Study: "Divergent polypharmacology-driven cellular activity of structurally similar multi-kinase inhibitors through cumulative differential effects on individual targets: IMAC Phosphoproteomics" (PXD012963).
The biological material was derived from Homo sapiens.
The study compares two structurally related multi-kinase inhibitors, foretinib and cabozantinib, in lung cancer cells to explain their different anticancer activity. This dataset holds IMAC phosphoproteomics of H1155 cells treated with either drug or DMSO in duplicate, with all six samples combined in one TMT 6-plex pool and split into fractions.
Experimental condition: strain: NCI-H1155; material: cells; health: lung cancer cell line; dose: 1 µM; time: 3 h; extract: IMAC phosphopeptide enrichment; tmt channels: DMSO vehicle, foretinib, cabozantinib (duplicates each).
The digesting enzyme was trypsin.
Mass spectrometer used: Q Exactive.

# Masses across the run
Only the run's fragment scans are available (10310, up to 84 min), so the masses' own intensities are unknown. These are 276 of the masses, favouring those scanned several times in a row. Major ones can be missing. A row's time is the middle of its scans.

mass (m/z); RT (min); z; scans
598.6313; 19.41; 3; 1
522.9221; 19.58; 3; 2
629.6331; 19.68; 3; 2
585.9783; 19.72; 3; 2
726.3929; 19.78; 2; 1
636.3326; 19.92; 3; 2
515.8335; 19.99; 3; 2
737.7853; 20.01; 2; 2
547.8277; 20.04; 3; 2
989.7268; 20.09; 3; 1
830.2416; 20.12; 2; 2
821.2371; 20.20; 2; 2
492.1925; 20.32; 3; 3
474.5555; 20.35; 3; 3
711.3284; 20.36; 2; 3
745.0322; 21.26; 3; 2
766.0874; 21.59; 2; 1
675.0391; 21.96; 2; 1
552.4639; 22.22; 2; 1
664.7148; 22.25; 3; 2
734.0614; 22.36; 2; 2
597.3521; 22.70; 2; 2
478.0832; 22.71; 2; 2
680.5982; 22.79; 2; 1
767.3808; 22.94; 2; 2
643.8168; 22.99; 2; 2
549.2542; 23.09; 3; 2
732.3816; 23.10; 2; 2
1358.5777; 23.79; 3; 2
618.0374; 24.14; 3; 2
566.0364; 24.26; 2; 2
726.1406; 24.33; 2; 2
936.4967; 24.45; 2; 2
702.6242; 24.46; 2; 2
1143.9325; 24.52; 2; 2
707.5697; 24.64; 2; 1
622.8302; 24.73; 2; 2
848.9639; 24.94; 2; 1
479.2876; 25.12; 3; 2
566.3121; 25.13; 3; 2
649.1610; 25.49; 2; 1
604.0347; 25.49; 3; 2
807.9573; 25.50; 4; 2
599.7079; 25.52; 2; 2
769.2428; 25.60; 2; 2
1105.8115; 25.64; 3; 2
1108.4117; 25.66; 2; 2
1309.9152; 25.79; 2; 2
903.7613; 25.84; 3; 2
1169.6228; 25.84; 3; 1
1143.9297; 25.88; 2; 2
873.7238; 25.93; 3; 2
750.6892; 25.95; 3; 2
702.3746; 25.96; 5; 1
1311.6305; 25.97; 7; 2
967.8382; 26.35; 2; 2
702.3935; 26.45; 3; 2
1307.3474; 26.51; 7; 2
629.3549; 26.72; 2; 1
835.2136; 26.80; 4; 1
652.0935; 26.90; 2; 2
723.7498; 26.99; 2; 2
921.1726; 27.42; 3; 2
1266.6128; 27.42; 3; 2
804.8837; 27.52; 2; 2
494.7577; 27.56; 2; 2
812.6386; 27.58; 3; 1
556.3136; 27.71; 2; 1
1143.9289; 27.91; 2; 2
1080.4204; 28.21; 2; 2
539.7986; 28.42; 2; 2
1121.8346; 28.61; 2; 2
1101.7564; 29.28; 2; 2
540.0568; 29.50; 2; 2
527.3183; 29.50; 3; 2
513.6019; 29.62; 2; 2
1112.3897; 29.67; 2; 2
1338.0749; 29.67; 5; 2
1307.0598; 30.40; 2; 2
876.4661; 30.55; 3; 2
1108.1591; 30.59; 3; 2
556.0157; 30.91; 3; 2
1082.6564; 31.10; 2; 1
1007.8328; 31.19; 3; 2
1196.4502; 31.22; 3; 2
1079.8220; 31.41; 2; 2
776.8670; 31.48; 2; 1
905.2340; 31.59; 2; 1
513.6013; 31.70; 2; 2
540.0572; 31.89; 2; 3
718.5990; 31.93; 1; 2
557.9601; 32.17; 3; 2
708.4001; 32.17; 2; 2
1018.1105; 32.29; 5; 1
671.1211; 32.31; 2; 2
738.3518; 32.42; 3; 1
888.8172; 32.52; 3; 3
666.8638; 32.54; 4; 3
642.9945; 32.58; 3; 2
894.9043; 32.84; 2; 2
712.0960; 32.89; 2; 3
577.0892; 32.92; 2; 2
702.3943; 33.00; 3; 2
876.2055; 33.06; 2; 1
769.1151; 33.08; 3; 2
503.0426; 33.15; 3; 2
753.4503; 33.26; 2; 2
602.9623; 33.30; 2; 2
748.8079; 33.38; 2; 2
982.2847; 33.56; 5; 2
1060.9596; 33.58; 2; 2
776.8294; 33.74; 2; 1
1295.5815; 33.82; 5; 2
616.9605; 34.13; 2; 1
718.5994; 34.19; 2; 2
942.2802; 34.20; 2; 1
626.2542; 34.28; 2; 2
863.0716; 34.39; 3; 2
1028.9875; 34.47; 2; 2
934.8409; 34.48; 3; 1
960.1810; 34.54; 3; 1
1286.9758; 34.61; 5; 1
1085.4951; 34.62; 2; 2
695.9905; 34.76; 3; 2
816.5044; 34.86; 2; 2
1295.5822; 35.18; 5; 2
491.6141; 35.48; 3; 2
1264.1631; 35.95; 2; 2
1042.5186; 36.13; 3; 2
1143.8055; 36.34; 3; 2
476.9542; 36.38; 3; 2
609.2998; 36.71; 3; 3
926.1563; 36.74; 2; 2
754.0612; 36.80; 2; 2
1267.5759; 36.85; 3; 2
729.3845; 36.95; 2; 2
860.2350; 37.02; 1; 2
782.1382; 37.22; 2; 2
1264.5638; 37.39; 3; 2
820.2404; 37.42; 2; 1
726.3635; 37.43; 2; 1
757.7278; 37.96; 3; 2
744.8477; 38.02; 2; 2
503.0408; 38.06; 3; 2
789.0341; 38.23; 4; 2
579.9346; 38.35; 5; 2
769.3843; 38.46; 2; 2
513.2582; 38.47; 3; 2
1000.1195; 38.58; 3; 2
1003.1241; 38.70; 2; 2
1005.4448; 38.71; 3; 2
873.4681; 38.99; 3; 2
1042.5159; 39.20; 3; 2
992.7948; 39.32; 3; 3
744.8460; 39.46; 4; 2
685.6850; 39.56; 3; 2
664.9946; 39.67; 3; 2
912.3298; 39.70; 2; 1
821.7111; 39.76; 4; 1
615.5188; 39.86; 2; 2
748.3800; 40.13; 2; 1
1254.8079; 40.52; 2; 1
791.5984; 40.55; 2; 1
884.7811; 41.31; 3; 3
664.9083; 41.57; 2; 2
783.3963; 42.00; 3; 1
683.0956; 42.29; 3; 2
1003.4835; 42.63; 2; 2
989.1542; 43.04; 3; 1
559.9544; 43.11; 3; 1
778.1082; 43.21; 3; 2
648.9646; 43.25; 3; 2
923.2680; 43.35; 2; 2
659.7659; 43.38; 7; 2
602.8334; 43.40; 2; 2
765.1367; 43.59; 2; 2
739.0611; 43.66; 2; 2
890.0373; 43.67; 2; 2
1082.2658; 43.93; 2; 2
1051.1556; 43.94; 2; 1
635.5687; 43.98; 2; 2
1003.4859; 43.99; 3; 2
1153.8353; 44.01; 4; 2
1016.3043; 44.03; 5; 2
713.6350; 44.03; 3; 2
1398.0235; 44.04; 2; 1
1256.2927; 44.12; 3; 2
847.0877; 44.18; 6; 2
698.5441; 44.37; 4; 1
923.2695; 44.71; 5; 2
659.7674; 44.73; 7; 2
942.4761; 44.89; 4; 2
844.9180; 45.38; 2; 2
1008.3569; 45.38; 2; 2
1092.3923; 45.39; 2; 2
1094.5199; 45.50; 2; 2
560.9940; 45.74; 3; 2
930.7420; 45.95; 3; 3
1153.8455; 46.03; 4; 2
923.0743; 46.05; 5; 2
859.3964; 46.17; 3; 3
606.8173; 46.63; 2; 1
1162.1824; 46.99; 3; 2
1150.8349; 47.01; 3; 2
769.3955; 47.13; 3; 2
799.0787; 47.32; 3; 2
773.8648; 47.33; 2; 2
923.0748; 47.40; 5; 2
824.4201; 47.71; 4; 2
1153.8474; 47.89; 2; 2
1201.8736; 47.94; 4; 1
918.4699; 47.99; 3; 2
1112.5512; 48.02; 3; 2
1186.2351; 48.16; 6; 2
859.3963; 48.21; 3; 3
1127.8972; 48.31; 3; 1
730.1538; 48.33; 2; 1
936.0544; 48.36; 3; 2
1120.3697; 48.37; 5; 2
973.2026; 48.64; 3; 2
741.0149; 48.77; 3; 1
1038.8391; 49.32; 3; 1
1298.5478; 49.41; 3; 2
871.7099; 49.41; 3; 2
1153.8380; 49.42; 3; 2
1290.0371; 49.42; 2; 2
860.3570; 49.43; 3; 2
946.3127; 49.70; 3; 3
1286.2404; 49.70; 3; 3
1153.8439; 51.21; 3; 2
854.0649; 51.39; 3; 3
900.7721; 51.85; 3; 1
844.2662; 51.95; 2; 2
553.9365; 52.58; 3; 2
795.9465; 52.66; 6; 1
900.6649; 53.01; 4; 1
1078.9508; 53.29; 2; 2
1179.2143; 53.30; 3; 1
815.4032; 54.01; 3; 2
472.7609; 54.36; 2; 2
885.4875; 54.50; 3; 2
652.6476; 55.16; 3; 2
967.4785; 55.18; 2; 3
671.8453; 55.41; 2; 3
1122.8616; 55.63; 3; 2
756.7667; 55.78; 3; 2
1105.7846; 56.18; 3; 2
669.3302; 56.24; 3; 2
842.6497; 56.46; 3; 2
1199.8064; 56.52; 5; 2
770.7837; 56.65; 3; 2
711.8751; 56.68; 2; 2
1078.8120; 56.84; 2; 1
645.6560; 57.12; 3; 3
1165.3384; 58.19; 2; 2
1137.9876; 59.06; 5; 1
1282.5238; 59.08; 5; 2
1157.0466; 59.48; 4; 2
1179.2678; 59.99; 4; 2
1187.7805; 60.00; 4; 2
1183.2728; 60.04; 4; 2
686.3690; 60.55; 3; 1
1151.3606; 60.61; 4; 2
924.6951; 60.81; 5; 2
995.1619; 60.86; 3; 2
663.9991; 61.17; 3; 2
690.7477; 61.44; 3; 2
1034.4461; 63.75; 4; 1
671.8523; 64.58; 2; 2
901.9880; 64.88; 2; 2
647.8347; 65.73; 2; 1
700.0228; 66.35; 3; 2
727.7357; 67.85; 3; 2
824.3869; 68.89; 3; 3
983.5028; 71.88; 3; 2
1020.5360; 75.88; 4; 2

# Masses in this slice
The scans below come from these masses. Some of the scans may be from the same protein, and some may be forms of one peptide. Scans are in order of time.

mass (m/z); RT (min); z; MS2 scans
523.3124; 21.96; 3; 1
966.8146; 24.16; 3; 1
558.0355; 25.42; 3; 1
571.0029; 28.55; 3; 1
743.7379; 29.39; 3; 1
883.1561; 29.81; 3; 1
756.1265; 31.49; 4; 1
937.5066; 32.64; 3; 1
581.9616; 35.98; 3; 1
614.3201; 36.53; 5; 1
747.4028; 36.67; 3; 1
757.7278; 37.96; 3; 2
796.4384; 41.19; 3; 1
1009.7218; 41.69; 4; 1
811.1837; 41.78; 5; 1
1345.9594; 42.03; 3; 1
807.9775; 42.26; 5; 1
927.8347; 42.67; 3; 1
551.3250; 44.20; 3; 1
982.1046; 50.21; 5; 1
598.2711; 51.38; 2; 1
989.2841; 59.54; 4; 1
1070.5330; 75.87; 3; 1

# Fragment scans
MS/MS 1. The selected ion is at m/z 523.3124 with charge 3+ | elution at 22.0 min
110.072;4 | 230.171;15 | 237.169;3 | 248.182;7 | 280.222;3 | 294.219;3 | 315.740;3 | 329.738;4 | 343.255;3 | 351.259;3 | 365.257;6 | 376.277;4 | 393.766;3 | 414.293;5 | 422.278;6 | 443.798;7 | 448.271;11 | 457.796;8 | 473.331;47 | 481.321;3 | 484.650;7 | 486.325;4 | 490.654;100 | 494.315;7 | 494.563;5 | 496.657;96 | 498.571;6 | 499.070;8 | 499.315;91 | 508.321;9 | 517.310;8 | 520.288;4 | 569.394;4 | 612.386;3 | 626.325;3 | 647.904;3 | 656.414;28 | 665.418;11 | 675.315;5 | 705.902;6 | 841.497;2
Peak annotations:
cleaved tag: 230.171
y2 2+: 237.169
b1 2+: 294.219
b2 2+: 329.738
b3 2+: 365.257
y1: 376.277
b4 2+: 393.766
b5 2+: 422.278
b6 2+: 457.796
y2: 473.331
precursor-H3PO4 3+: 490.654
b7-H3PO4 2+: 499.315
precursor-H2O 3+: 517.310
Best candidate: (tmt)-K(tmt)AAGGAT(ph)PK(tmt)
Match confidence: confident, 99%

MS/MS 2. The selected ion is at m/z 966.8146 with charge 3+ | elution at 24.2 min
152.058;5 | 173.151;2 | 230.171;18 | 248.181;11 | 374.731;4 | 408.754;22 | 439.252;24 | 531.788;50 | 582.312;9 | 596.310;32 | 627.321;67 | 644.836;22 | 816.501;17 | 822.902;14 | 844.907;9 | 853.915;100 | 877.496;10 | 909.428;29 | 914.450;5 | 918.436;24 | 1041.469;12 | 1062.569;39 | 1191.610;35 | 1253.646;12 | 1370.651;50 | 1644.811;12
Peak annotations:
cleaved tag: 230.171
y4 2+: 374.731
b3 2+: 408.754
y5 2+: 439.252
b5 2+: 531.788
b6 2+: 596.310
y9 2+: 627.321
b7 2+: 644.836
b3: 816.501
b11 2+: 822.902
y14-H2O 2+: 844.907
y14 2+: 853.915
y5: 877.496
y15-H2O 2+: 909.428
y15 2+: 918.436
y17 2+: 1041.469
b5: 1062.569
b6: 1191.610
y9: 1253.646
b11: 1644.811
Best candidate: (tmt)-K(tmt)NDMDEPPSGDFGGDEEK(tmt)SR with an M+1 precursor
Match confidence: fairly confident, 90%

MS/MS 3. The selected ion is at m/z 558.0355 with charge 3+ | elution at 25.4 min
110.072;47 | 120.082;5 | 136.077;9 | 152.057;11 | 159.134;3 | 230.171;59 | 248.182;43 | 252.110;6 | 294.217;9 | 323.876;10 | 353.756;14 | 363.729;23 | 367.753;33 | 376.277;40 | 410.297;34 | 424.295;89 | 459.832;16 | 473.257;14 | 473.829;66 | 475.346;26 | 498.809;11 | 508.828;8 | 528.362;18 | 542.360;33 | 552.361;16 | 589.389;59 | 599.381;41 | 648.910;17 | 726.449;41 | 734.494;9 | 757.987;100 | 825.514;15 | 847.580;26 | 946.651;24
Peak annotations:
immonium H: 110.072
immonium F: 120.082
cleaved tag: 230.171
int(HN): 252.110
b1 2+: 294.217
y4 2+: 363.729
b2 2+: 367.753
y1: 376.277
b3 2+: 424.295
b4 2+: 473.829
y2: 475.346
b5 2+: 542.360
precursor-NH3 3+: 552.361
y3: 589.389
b6 2+: 599.381
b7 2+: 648.910
y4: 726.449
b2: 734.494
y5: 825.514
b3: 847.580
b4: 946.651
Best candidate: (tmt)-K(tmt)FLVHNVK(tmt)
Match confidence: confident, 99%

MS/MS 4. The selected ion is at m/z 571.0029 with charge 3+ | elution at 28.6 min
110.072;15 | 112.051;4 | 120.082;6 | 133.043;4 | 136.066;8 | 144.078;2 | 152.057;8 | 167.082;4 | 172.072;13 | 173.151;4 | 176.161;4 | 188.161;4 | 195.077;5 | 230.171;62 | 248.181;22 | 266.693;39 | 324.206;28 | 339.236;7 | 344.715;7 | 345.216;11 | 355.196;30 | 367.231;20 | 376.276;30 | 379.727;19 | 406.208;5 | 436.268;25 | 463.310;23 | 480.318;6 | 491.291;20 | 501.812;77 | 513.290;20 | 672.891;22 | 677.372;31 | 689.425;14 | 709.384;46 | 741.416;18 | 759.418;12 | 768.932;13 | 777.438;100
Peak annotations:
immonium H: 110.072
cleaved tag: 230.171
y2 2+: 266.693
y3 2+: 324.206
a1: 339.236
b4 2+: 355.196
b1: 367.231
y1: 376.276
y4-H2O 2+: 379.727
y5-H2O 2+: 436.268
b2: 480.318
y6 2+: 501.812
y9 2+: 672.891
b4: 709.384
y4-NH3: 759.418
Best candidate: (tmt)-HLNDLLEDRK(tmt)
Match confidence: confident, 98%

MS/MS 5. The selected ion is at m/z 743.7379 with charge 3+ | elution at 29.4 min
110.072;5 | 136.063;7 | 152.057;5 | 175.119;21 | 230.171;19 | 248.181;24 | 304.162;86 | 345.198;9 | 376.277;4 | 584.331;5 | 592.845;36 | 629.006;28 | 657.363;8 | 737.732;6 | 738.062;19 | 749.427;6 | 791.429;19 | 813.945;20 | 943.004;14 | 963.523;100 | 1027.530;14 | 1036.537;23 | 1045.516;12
Peak annotations:
y1: 175.119
cleaved tag: 230.171
y2: 304.162
b1: 345.198
b6-NH3 2+: 584.331
b6 2+: 592.845
y14 3+: 629.006
b7 2+: 657.363
precursor-H2O 3+: 737.732
precursor-NH3 3+: 738.062
b9 2+: 749.427
b10 2+: 813.945
y14 2+: 943.004
b13 2+: 963.523
y9: 1045.516
Best candidate: (tmt)-DK(tmt)RNPDELAEALDER
Match confidence: confident, 99%

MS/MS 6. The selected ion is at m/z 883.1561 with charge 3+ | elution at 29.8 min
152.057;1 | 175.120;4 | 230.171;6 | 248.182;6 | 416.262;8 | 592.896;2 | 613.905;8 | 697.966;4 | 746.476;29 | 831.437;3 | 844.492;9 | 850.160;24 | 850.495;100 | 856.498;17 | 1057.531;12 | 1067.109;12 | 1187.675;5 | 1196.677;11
Peak annotations:
y1: 175.120
cleaved tag: 230.171
y3: 416.262
b6 2+: 613.905
b9-H3PO4 2+: 746.476
y7: 831.437
precursor-H3PO4 3+: 850.160
precursor-H3PO4 3+ iso1: 850.495
y9: 1057.531
b15-H3PO4 2+: 1067.109
b17-H3PO4 2+: 1187.675
Best candidate: (tmt)-K(tmt)LQLERPVS(ph)PETQADLQR with an M+1 precursor
Match confidence: fairly confident, 90%

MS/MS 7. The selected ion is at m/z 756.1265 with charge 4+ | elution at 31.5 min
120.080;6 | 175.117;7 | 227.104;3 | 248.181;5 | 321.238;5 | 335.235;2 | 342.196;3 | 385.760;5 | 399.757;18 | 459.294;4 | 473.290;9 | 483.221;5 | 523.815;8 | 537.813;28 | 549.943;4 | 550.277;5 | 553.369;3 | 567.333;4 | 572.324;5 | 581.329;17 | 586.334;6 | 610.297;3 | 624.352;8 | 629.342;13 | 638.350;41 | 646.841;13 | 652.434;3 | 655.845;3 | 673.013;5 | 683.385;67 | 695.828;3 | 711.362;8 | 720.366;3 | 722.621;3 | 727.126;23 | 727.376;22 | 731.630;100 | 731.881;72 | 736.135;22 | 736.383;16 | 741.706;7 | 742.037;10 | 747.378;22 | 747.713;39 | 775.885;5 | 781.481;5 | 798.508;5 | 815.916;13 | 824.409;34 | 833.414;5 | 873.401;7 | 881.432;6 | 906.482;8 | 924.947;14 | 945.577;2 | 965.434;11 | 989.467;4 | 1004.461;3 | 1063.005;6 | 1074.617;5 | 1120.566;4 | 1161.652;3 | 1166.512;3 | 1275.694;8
Peak annotations:
immonium F: 120.080
y1: 175.117
int(PE): 227.104
b4 2+: 335.235
y6 2+: 342.196
b5 2+: 399.757
b6 2+: 473.290
b7 2+: 537.813
b3-NH3: 553.369
b8-H2O 2+: 572.324
b8 2+: 581.329
y5: 586.334
b9-H2O 2+: 629.342
b9 2+: 638.350
y12-H3PO4 2+: 646.841
b4-NH3: 652.434
b15 3+: 673.013
y6: 683.385
y12 2+: 695.828
y13-H3PO4 2+: 711.362
y14-H3PO4 2+: 775.885
b5-NH3: 781.481
b5: 798.508
b12 2+: 815.916
y15-H3PO4 2+: 824.409
y15 2+: 873.401
y16-H3PO4 2+: 881.432
y9-H3PO4: 906.482
y17-H3PO4 2+: 924.947
b6: 945.577
y18-H3PO4 2+: 989.467
y9: 1004.461
y19-H3PO4 2+: 1063.005
b7: 1074.617
b18-H3PO4 2+: 1120.566
b8: 1161.652
b9: 1275.694
Best candidate: (tmt)-RALVEFESNPEETREPGS(ph)PPSVQR with an M+1 precursor
Match confidence: confident, 99%

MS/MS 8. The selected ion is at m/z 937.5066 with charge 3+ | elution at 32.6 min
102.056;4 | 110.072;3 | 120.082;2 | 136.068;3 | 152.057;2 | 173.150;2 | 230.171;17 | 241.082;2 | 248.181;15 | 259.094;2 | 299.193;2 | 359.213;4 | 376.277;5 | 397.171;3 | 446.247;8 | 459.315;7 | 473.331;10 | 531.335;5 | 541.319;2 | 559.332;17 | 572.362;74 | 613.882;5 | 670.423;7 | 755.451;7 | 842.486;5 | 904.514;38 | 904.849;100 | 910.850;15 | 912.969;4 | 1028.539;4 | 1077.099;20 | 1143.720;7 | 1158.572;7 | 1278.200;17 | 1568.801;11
Peak annotations:
immonium E: 102.056
cleaved tag: 230.171
int(EE-H2O): 241.082
int(EE): 259.094
b1: 359.213
y1: 376.277
b2: 446.247
y4 2+: 459.315
y2: 473.331
a3: 531.335
b3-H2O: 541.319
b3: 559.332
y6 2+: 572.362
y7-H3PO4 2+: 613.882
y8-H3PO4 2+: 670.423
b5: 755.451
b6: 842.486
precursor-H3PO4 3+: 904.514
precursor-H3PO4 3+ iso1: 904.849
y16-H3PO4 2+: 1077.099
y6: 1143.720
b13-H3PO4: 1568.801
Best candidate: (tmt)-ESLPVSGEESQLT(ph)PEK(tmt)SPK(tmt) with an M+1 precursor
Match confidence: confident, 99%

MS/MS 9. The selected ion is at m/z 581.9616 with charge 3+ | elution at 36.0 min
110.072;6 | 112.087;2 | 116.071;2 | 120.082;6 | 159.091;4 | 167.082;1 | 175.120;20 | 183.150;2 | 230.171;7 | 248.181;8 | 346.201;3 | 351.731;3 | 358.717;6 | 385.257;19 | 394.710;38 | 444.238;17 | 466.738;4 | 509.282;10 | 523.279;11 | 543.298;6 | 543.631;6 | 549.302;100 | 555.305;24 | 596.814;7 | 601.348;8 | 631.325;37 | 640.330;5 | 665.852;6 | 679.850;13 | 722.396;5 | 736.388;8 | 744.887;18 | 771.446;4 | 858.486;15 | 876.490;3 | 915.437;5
Peak annotations:
immonium R-NH3: 112.087
immonium F: 120.082
y1: 175.120
cleaved tag: 230.171
y3: 385.257
b5 2+: 394.710
b7 2+: 466.738
b8 2+: 523.279
precursor-H3PO4 3+: 549.302
b9 2+: 596.814
y5-H3PO4: 601.348
b10-H3PO4 2+: 631.325
b11-H3PO4 2+: 679.850
b12-H3PO4 2+: 736.388
y8-H3PO4: 858.486
b7-NH3: 915.437
Best candidate: (tmt)-ASREDSGLFS(ph)PIR
Match confidence: confident, 99%

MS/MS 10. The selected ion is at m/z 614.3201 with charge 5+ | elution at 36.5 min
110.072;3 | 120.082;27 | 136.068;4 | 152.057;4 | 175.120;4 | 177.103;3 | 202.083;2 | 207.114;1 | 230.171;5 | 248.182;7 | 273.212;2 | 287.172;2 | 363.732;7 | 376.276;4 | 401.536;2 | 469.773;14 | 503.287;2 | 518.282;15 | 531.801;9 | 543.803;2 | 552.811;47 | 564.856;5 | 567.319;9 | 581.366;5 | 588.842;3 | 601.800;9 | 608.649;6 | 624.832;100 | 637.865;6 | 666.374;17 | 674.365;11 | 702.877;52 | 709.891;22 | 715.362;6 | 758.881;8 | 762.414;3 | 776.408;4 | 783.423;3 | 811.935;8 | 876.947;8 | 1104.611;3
Peak annotations:
immonium H: 110.072
immonium F: 120.082
y1: 175.120
int(SGG): 202.083
cleaved tag: 230.171
y4 2+: 363.732
y8 3+: 401.536
y6 2+: 469.773
b7 2+: 503.287
b8 2+: 531.801
y8-H3PO4 2+: 552.811
b9 2+: 567.319
y8 2+: 601.800
b10 2+: 624.832
y10-H3PO4 2+: 637.865
y11-H3PO4 2+: 666.374
b11 2+: 674.365
b12 2+: 702.877
y12-H3PO4 2+: 709.891
y11 2+: 715.362
y12 2+: 758.881
b13 2+: 776.408
y13-H3PO4 2+: 783.423
y14-H3PO4 2+: 811.935
b16 2+: 876.947
y8-H3PO4: 1104.611
Best candidate: (tmt)-RQSSIFGGADVGFSGGIPS(ph)PDK(tmt)GHR
Match confidence: confident, 99%

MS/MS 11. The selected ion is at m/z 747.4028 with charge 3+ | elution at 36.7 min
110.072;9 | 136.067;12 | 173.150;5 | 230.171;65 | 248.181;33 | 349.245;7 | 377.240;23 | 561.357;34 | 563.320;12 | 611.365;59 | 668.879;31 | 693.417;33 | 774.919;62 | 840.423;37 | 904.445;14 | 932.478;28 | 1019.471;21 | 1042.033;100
Peak annotations:
cleaved tag: 230.171
a1: 349.245
b1: 377.240
y3: 561.357
b2: 563.320
y7 2+: 611.365
y8 2+: 668.879
y10 2+: 774.919
b10 2+: 840.423
b5: 904.445
y12 2+: 932.478
b6: 1019.471
Best candidate: (tmt)-FWEPDDSTK(tmt)DGQK(tmt)
Match confidence: confident, 99%

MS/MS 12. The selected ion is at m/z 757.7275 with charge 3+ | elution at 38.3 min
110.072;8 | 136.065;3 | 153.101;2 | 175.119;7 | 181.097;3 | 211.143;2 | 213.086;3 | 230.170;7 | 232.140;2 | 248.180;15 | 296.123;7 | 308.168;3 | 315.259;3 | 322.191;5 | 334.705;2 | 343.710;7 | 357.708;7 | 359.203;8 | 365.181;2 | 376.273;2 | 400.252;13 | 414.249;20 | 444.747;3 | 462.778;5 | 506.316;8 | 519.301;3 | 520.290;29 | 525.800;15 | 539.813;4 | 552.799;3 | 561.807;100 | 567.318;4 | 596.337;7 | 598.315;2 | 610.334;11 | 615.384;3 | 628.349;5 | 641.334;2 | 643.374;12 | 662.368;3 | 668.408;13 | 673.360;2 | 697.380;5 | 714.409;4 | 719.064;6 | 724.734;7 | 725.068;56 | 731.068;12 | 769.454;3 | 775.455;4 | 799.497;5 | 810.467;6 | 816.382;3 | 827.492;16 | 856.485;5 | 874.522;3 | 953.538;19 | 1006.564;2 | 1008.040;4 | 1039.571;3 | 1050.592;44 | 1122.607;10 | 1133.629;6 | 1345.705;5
Peak annotations:
y1: 175.119
int(IP): 211.143
int(PD): 213.086
cleaved tag: 230.170
y6 2+: 334.705
b4 2+: 357.708
y3: 359.203
b5 2+: 414.249
b6 2+: 462.778
b7 2+: 520.290
y10 2+: 525.800
b8-H3PO4 2+: 561.807
y11-H3PO4 2+: 567.318
b3-NH3: 598.315
b9-H3PO4 2+: 610.334
y6: 668.408
y13-H3PO4 2+: 673.360
b4-NH3: 697.380
b4: 714.409
precursor-H3PO4 3+: 724.734
precursor-H3PO4 3+ iso1: 725.068
y7: 769.454
a5: 799.497
b5-NH3: 810.467
b5: 827.492
y8: 856.485
y9: 953.538
b7: 1039.571
y10: 1050.592
b8-H3PO4: 1122.607
y11-H3PO4: 1133.629
y13-H3PO4: 1345.705
Best candidate: (tmt)-DRNVIPDT(ph)PPSTPLVPSR with an M+1 precursor
Match confidence: confident, 99%

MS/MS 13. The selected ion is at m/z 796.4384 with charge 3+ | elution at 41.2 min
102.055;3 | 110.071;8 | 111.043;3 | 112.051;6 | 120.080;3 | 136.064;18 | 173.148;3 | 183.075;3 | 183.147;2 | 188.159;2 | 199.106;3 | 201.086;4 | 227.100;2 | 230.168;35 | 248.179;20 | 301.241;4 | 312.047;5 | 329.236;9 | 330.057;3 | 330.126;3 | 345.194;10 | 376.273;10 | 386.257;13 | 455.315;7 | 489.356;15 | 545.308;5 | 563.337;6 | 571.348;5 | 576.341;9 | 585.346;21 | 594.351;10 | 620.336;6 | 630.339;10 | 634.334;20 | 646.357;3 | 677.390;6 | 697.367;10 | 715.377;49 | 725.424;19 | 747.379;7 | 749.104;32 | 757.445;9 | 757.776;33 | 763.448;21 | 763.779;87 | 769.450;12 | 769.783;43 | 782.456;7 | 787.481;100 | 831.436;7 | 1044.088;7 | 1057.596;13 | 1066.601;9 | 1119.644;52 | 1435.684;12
Peak annotations:
cleaved tag: 230.168
b1: 345.194
int(PK(tmt)): 455.315
b3: 545.308
b7-H3PO4 2+: 585.346
b7 2+: 634.334
b4: 646.357
b9-H3PO4 2+: 677.390
b5-H3PO4: 715.377
y7: 725.424
precursor-H3PO4 3+: 763.448
precursor-H3PO4 3+ iso1: 763.779
b11-H3PO4 2+: 782.456
y13 2+: 787.481
b11 2+: 831.436
y11: 1119.644
Best candidate: (tmt)-DLSTS(ph)PK(tmt)PSPIPSPVLGR with an M+1 precursor
Match confidence: fairly confident, 90%

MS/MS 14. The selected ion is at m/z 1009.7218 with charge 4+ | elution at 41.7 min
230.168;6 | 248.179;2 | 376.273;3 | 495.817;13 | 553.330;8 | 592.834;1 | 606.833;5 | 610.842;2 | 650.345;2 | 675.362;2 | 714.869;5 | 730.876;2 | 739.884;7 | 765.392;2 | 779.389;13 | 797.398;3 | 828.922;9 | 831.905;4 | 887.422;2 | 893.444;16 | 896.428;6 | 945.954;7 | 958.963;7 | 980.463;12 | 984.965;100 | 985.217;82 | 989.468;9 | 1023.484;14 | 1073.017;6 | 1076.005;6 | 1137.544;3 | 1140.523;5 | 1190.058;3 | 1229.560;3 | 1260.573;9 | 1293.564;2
Peak annotations:
cleaved tag: 230.168
y1: 376.273
y4 2+: 495.817
y5 2+: 553.330
b6 2+: 606.833
y6 2+: 610.842
b7 2+: 650.345
y7 2+: 675.362
b8 2+: 714.869
y8-H2O 2+: 730.876
y8 2+: 739.884
b9 2+: 779.389
y9 2+: 797.398
b10 2+: 828.922
y10-H3PO4 2+: 831.905
b11 2+: 893.444
y11-H3PO4 2+: 896.428
y12-H3PO4 2+: 945.954
b12 2+: 958.963
b13 2+: 1023.484
b14 2+: 1073.017
y14-H3PO4 2+: 1076.005
b15 2+: 1137.544
y15-H3PO4 2+: 1140.523
y16-H3PO4 2+: 1190.058
b17-H3PO4 2+: 1229.560
Best candidate: (tmt)-YEK(tmt)FGESEEVEMEVES(ph)DEEDDK(tmt)QEK(tmt) with an M+2 precursor
Match confidence: confident, 99%

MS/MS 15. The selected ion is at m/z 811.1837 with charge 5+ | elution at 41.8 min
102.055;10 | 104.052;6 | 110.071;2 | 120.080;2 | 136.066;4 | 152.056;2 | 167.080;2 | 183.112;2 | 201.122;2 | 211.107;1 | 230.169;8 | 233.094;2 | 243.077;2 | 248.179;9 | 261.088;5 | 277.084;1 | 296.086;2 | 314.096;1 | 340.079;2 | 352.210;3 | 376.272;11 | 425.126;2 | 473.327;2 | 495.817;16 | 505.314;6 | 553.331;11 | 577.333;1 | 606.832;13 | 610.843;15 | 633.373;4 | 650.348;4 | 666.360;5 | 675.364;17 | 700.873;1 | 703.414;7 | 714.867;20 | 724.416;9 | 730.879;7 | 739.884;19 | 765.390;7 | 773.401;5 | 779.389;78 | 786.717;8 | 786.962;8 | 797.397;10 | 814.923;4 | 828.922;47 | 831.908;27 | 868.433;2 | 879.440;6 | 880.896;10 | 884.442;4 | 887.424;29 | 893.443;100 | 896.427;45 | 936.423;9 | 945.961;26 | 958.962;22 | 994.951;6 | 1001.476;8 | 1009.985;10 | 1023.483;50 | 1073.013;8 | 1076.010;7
Peak annotations:
immonium E: 102.055
immonium M: 104.052
immonium F: 120.080
cleaved tag: 230.169
int(EM(ox)): 277.084
y1: 376.272
y4 2+: 495.817
y2: 505.314
y5 2+: 553.331
b6 2+: 606.832
y6 2+: 610.843
y3: 633.373
b7 2+: 650.348
y7-H2O 2+: 666.360
y7 2+: 675.364
b8 2+: 714.867
y8-H2O 2+: 730.879
y8 2+: 739.884
b9 2+: 779.389
y9 2+: 797.397
b10 2+: 828.922
y10-H3PO4 2+: 831.908
y10 2+: 880.896
b11-H2O 2+: 884.442
b11 2+: 893.443
y11-H3PO4 2+: 896.427
y12-H3PO4 2+: 945.961
y12 2+: 994.951
Best candidate: (tmt)-YEK(tmt)FGESEEVEM(ox)EVES(ph)DEEDDK(tmt)QEK(tmt) with an M+2 precursor
Match confidence: confident, 99%

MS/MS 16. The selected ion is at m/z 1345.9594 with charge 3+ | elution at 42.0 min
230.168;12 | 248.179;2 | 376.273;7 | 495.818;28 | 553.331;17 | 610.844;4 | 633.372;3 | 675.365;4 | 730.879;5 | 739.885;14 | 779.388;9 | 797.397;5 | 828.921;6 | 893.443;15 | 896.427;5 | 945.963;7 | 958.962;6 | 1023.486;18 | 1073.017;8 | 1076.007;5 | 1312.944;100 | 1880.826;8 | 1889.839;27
Peak annotations:
cleaved tag: 230.168
y1: 376.273
y4 2+: 495.818
y5 2+: 553.331
y6 2+: 610.844
y3: 633.372
y7 2+: 675.365
y8-H2O 2+: 730.879
y8 2+: 739.885
b9 2+: 779.388
y9 2+: 797.397
b10 2+: 828.921
b11 2+: 893.443
y11-H3PO4 2+: 896.427
y12-H3PO4 2+: 945.963
b12 2+: 958.962
b13 2+: 1023.486
b14 2+: 1073.017
y14-H3PO4 2+: 1076.007
y11: 1889.839
Best candidate: (tmt)-YEK(tmt)FGESEEVEMEVES(ph)DEEDDK(tmt)QEK(tmt) with an M+2 precursor
Match confidence: confident, 99%

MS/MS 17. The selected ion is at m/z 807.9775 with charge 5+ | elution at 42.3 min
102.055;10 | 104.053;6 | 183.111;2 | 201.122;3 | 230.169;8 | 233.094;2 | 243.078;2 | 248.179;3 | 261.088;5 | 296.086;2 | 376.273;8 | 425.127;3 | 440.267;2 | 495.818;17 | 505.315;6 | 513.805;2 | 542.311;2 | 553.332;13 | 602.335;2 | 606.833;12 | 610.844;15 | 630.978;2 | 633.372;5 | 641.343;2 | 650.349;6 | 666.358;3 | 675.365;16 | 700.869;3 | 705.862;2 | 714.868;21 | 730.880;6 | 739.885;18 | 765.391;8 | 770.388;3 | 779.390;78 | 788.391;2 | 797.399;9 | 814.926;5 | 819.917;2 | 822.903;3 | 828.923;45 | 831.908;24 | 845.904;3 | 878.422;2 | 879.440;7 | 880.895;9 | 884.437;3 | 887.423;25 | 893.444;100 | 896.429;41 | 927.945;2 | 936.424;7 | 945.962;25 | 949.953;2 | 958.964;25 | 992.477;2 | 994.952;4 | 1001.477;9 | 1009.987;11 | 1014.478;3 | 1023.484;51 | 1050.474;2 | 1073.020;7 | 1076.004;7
Peak annotations:
immonium E: 102.055
immonium M: 104.053
cleaved tag: 230.169
int(EM-CO): 233.094
int(EM-H2O): 243.078
int(EM): 261.088
y1: 376.273
b3 2+: 440.267
y4 2+: 495.818
y2: 505.315
b4 2+: 513.805
b5 2+: 542.311
y5 2+: 553.332
y6-NH3 2+: 602.335
b6 2+: 606.833
y6 2+: 610.844
y3: 633.372
b7-H2O 2+: 641.343
b7 2+: 650.349
y7-H2O 2+: 666.358
y7 2+: 675.365
b8-H2O 2+: 705.862
b8 2+: 714.868
y8-H2O 2+: 730.880
y8 2+: 739.885
b9-H2O 2+: 770.388
b9 2+: 779.390
y9-H2O 2+: 788.391
y9 2+: 797.399
b10-H2O 2+: 819.917
b10 2+: 828.923
y10-H3PO4 2+: 831.908
y10 2+: 880.895
b11-H2O 2+: 884.437
b11 2+: 893.444
y11-H3PO4 2+: 896.429
y12-H3PO4 2+: 945.962
b12-H2O 2+: 949.953
b12 2+: 958.964
y12 2+: 994.952
b13-H2O 2+: 1014.478
b13 2+: 1023.484
y13-H2O 2+: 1050.474
b14 2+: 1073.020
y14-H3PO4 2+: 1076.004
Best candidate: (tmt)-YEK(tmt)FGESEEVEMEVES(ph)DEEDDK(tmt)QEK(tmt) with an M+2 precursor
Match confidence: confident, 99%

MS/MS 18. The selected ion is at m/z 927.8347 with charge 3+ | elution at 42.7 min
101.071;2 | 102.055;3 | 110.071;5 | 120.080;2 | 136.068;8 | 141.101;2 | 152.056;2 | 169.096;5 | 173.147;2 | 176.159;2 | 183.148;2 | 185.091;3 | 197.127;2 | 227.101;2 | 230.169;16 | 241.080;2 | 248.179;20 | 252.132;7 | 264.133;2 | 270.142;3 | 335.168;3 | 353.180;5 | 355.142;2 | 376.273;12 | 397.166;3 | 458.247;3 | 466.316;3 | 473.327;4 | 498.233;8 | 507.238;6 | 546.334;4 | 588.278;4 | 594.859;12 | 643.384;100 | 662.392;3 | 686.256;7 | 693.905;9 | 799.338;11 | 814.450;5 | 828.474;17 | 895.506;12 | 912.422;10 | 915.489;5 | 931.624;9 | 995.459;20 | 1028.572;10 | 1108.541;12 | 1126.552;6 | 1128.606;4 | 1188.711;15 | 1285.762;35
Peak annotations:
int(PA-CO): 141.101
int(PA): 169.096
cleaved tag: 230.169
int(PAT-H2O): 252.132
int(PAT): 270.142
int(PPC(cam)): 355.142
y1: 376.273
b1: 397.166
y4 2+: 466.316
y5 2+: 546.334
b4-H3PO4: 588.278
y6 2+: 594.859
y7 2+: 643.384
b4: 686.256
y8 2+: 693.905
b5: 799.338
b6-H3PO4: 814.450
y11 2+: 828.474
b6: 912.422
b7-H3PO4: 915.489
y4: 931.624
b7-H2O: 995.459
b8-H3PO4: 1028.572
b8-H2O: 1108.541
b8: 1126.552
y6: 1188.711
y7: 1285.762
Best candidate: (tmt)-S(ph)SSDLITLPATTPPC(cam)PTK(tmt)K(tmt)
Match confidence: fairly confident, 85%
Alternative assignments: (tmt)-SSS(ph)DLITLPATTPPC(cam)PTK(tmt)K(tmt), doubtful, 5%; (tmt)-SS(ph)SDLITLPATTPPC(cam)PTK(tmt)K(tmt), doubtful, 5%
Positional isomers that this scan does not fully resolve.

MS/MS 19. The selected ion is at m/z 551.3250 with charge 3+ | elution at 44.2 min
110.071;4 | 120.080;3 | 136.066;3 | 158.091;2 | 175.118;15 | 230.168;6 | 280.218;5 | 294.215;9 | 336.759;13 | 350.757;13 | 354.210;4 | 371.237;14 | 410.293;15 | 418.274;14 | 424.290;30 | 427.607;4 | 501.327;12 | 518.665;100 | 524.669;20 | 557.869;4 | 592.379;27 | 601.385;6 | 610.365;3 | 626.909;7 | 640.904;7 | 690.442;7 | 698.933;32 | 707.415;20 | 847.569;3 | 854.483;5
Peak annotations:
immonium F: 120.080
y1-NH3: 158.091
y1: 175.118
cleaved tag: 230.168
b1 2+: 294.215
b2 2+: 350.757
y3-NH3: 354.210
y3: 371.237
b3 2+: 424.290
b5 2+: 501.327
precursor-H3PO4 3+: 518.665
b6 2+: 557.869
b7-H3PO4 2+: 592.379
y6-H3PO4: 610.365
b8-H3PO4 2+: 640.904
b9-H3PO4 2+: 690.442
y7-H3PO4: 707.415
b3: 847.569
y8-H3PO4: 854.483
Best candidate: (tmt)-K(tmt)IFPGLS(ph)PVR
Match confidence: confident, 99%

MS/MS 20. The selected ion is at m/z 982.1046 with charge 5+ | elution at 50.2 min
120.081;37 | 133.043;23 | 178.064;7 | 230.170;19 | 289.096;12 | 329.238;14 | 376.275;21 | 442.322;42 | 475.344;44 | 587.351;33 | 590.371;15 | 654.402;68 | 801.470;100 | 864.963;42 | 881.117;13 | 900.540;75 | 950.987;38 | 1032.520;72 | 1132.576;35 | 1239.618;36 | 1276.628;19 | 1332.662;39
Peak annotations:
immonium F: 120.081
immonium C(cam): 133.043
cleaved tag: 230.170
int(C(cam)Q): 289.096
b1: 329.238
y1: 376.275
b2: 442.322
y2: 475.344
y3: 590.371
b4: 654.402
b5: 801.470
y10 2+: 864.963
b21 3+: 881.117
b6: 900.540
y12 2+: 950.987
y13 2+: 1032.520
y15 2+: 1132.576
y28 3+: 1239.618
y20 2+: 1332.662
Best candidate: (tmt)-VIPDFVC(cam)QGGDITK(tmt)HDGTGGQSIYGDK(tmt)FEDENFDVK(tmt) with an M+2 precursor
Match confidence: leaning, 80%

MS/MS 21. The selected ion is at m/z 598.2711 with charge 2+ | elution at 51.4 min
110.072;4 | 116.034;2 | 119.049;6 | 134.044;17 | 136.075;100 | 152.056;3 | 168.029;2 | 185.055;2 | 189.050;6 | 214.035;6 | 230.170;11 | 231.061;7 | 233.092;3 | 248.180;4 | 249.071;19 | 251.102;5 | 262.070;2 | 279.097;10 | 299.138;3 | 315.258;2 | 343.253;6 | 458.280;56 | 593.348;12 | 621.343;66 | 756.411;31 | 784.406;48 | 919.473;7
Peak annotations:
y1-H2O: 116.034
y1: 134.044
immonium Y: 136.075
cleaved tag: 230.170
y2-H2O: 231.061
y2: 249.071
int(DY-CO): 251.102
int(DY): 279.097
a1: 315.258
b1: 343.253
b2: 458.280
a3: 593.348
b3: 621.343
a4: 756.411
b4: 784.406
Best candidate: (tmt)-LDYYYDD
Match confidence: confident, 99%

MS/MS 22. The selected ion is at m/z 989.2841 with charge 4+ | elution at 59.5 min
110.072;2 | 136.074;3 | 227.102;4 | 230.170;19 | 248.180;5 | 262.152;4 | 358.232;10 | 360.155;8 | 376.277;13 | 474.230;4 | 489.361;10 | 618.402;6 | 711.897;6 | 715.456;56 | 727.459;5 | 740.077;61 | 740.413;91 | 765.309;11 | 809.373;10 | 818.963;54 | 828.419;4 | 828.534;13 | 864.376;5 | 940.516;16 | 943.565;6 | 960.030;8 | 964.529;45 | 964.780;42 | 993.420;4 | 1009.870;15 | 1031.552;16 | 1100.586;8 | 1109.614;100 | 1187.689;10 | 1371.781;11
Peak annotations:
int(PE): 227.102
cleaved tag: 230.170
y4 2+: 358.232
int(PFD): 360.155
y1: 376.277
y2: 489.361
y3: 618.402
y4: 715.456
b4: 765.309
y13 2+: 818.963
y5: 828.534
b5: 864.376
y6: 943.565
b6: 993.420
b13-H3PO4 2+: 1109.614
y8: 1187.689
y10: 1371.781
Best candidate: (tmt)-EMC(cam)DVEQVLSK(tmt)K(tmt)T(ph)PPAPSPFDLPELK(tmt) with an M+2 precursor
Match confidence: tentative, 60%
Alternative assignments: (tmt)-EMC(cam)DVEQVLS(ph)K(tmt)K(tmt)TPPAPSPFDLPELK(tmt) with an M+2 precursor, doubtful, 25%
Positional isomers that this scan does not fully resolve.

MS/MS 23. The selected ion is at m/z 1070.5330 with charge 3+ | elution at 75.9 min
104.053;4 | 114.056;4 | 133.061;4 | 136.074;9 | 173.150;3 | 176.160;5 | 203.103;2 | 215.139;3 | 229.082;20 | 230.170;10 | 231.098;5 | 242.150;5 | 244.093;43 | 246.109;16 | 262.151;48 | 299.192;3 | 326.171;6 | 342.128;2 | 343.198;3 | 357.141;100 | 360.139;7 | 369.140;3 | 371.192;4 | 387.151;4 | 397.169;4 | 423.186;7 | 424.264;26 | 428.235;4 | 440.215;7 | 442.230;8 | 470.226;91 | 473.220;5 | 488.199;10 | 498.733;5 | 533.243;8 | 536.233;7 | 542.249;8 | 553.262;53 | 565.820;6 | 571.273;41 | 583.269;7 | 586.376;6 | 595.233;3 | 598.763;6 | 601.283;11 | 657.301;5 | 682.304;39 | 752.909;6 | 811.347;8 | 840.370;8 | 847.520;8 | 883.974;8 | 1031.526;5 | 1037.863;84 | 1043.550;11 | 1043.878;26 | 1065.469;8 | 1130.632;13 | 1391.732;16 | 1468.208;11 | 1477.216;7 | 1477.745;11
Peak annotations:
immonium M: 104.053
immonium Y: 136.074
cleaved tag: 230.170
y2: 262.151
b1: 397.169
y5 2+: 424.264
b2-H3PO4: 428.235
y8 2+: 565.820
b3-H2O: 595.233
y12 2+: 752.909
b6: 840.370
y5: 847.520
y14 2+: 883.974
y8: 1130.632
y11: 1391.732
Best candidate: (tmt)-S(ph)ESGGLGVSMVEYVLSSSPADK(tmt)LDSR with an M+1 precursor
Match confidence: fairly confident, 90%

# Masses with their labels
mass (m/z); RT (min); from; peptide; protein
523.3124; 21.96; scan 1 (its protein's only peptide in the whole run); (tmt)-K(tmt)AAGGAT(ph)PK(tmt); H1-2 (rests on one peptide)
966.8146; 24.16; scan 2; (tmt)-K(tmt)NDMDEPPSGDFGGDEEK(tmt)SR with an M+1 precursor; CHD4
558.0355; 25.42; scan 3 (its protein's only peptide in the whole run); (tmt)-K(tmt)FLVHNVK(tmt); RPL32 (rests on one peptide)
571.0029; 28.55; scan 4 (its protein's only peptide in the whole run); (tmt)-HLNDLLEDRK(tmt); KIF4A (or a close relative) (rests on one peptide)
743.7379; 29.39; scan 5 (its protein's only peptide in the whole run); (tmt)-DK(tmt)RNPDELAEALDER; GIPC1 (rests on one peptide)
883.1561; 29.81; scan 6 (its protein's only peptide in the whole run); (tmt)-K(tmt)LQLERPVS(ph)PETQADLQR with an M+1 precursor; NHSL3 (rests on one peptide)
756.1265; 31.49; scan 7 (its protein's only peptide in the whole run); (tmt)-RALVEFESNPEETREPGS(ph)PPSVQR with an M+1 precursor; CCDC86 (rests on one peptide)
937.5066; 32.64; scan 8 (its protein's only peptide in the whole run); (tmt)-ESLPVSGEESQLT(ph)PEK(tmt)SPK(tmt) with an M+1 precursor; AKAP11 (rests on one peptide)
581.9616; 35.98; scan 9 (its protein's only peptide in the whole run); (tmt)-ASREDSGLFS(ph)PIR; AKAP11 (rests on one peptide)
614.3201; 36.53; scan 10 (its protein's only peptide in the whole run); (tmt)-RQSSIFGGADVGFSGGIPS(ph)PDK(tmt)GHR; UVRAG (rests on one peptide)
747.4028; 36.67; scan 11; (tmt)-FWEPDDSTK(tmt)DGQK(tmt); PUM2
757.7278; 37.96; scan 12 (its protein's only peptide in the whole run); (tmt)-DRNVIPDT(ph)PPSTPLVPSR with an M+1 precursor; AKAP11 (rests on one peptide)
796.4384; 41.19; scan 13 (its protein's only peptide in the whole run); (tmt)-DLSTS(ph)PK(tmt)PSPIPSPVLGR with an M+1 precursor; EHBP1 (rests on one peptide)
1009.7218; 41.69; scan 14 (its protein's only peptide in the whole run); (tmt)-YEK(tmt)FGESEEVEMEVES(ph)DEEDDK(tmt)QEK(tmt) with an M+2 precursor; SF3A1 (rests on one peptide)
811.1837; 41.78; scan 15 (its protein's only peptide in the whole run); (tmt)-YEK(tmt)FGESEEVEM(ox)EVES(ph)DEEDDK(tmt)QEK(tmt) with an M+2 precursor; SF3A1 (rests on one peptide)
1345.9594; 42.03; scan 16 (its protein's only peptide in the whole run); (tmt)-YEK(tmt)FGESEEVEMEVES(ph)DEEDDK(tmt)QEK(tmt) with an M+2 precursor; SF3A1 (rests on one peptide)
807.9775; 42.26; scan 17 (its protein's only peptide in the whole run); (tmt)-YEK(tmt)FGESEEVEMEVES(ph)DEEDDK(tmt)QEK(tmt) with an M+2 precursor; SF3A1 (rests on one peptide)
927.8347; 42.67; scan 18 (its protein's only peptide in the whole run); (tmt)-S(ph)SSDLITLPATTPPC(cam)PTK(tmt)K(tmt) (site uncertain); SH3PXD2A (rests on one peptide)
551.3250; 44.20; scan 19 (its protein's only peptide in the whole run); (tmt)-K(tmt)IFPGLS(ph)PVR; CARMIL1 (rests on one peptide)
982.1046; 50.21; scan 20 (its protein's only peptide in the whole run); (tmt)-VIPDFVC(cam)QGGDITK(tmt)HDGTGGQSIYGDK(tmt)FEDENFDVK(tmt) with an M+2 precursor (uncertain); RANBP2, if the peptide is right (rests on one peptide)
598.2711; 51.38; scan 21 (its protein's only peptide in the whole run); (tmt)-LDYYYDD; TOR1A (rests on one peptide)
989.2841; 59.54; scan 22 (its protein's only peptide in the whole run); (tmt)-EMC(cam)DVEQVLSK(tmt)K(tmt)T(ph)PPAPSPFDLPELK(tmt) with an M+2 precursor (site uncertain); KIF4A (rests on one peptide)
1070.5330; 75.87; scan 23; (tmt)-S(ph)ESGGLGVSMVEYVLSSSPADK(tmt)LDSR with an M+1 precursor; PUM2

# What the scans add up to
- Scans 4 and 22: 2 peptides of Chromosome-associated kinesin KIF4A (KIF4A, O95239). These scans cover residues 763-772 and 1169-1194 of its 1232 residues. 1 of the peptides could also come from a close relative.
- Scans 8, 9 and 12: 3 peptides of A-kinase anchor protein 11 (AKAP11, Q9UKA4). These scans cover residues 439-451, 969-987 and 1093-1110 of its 1901 residues.
- Scans 11 and 23: 2 peptides of Pumilio homolog 2 (PUM2, Q8TB72). These scans cover residues 24-36 and 85-110 of its 1066 residues.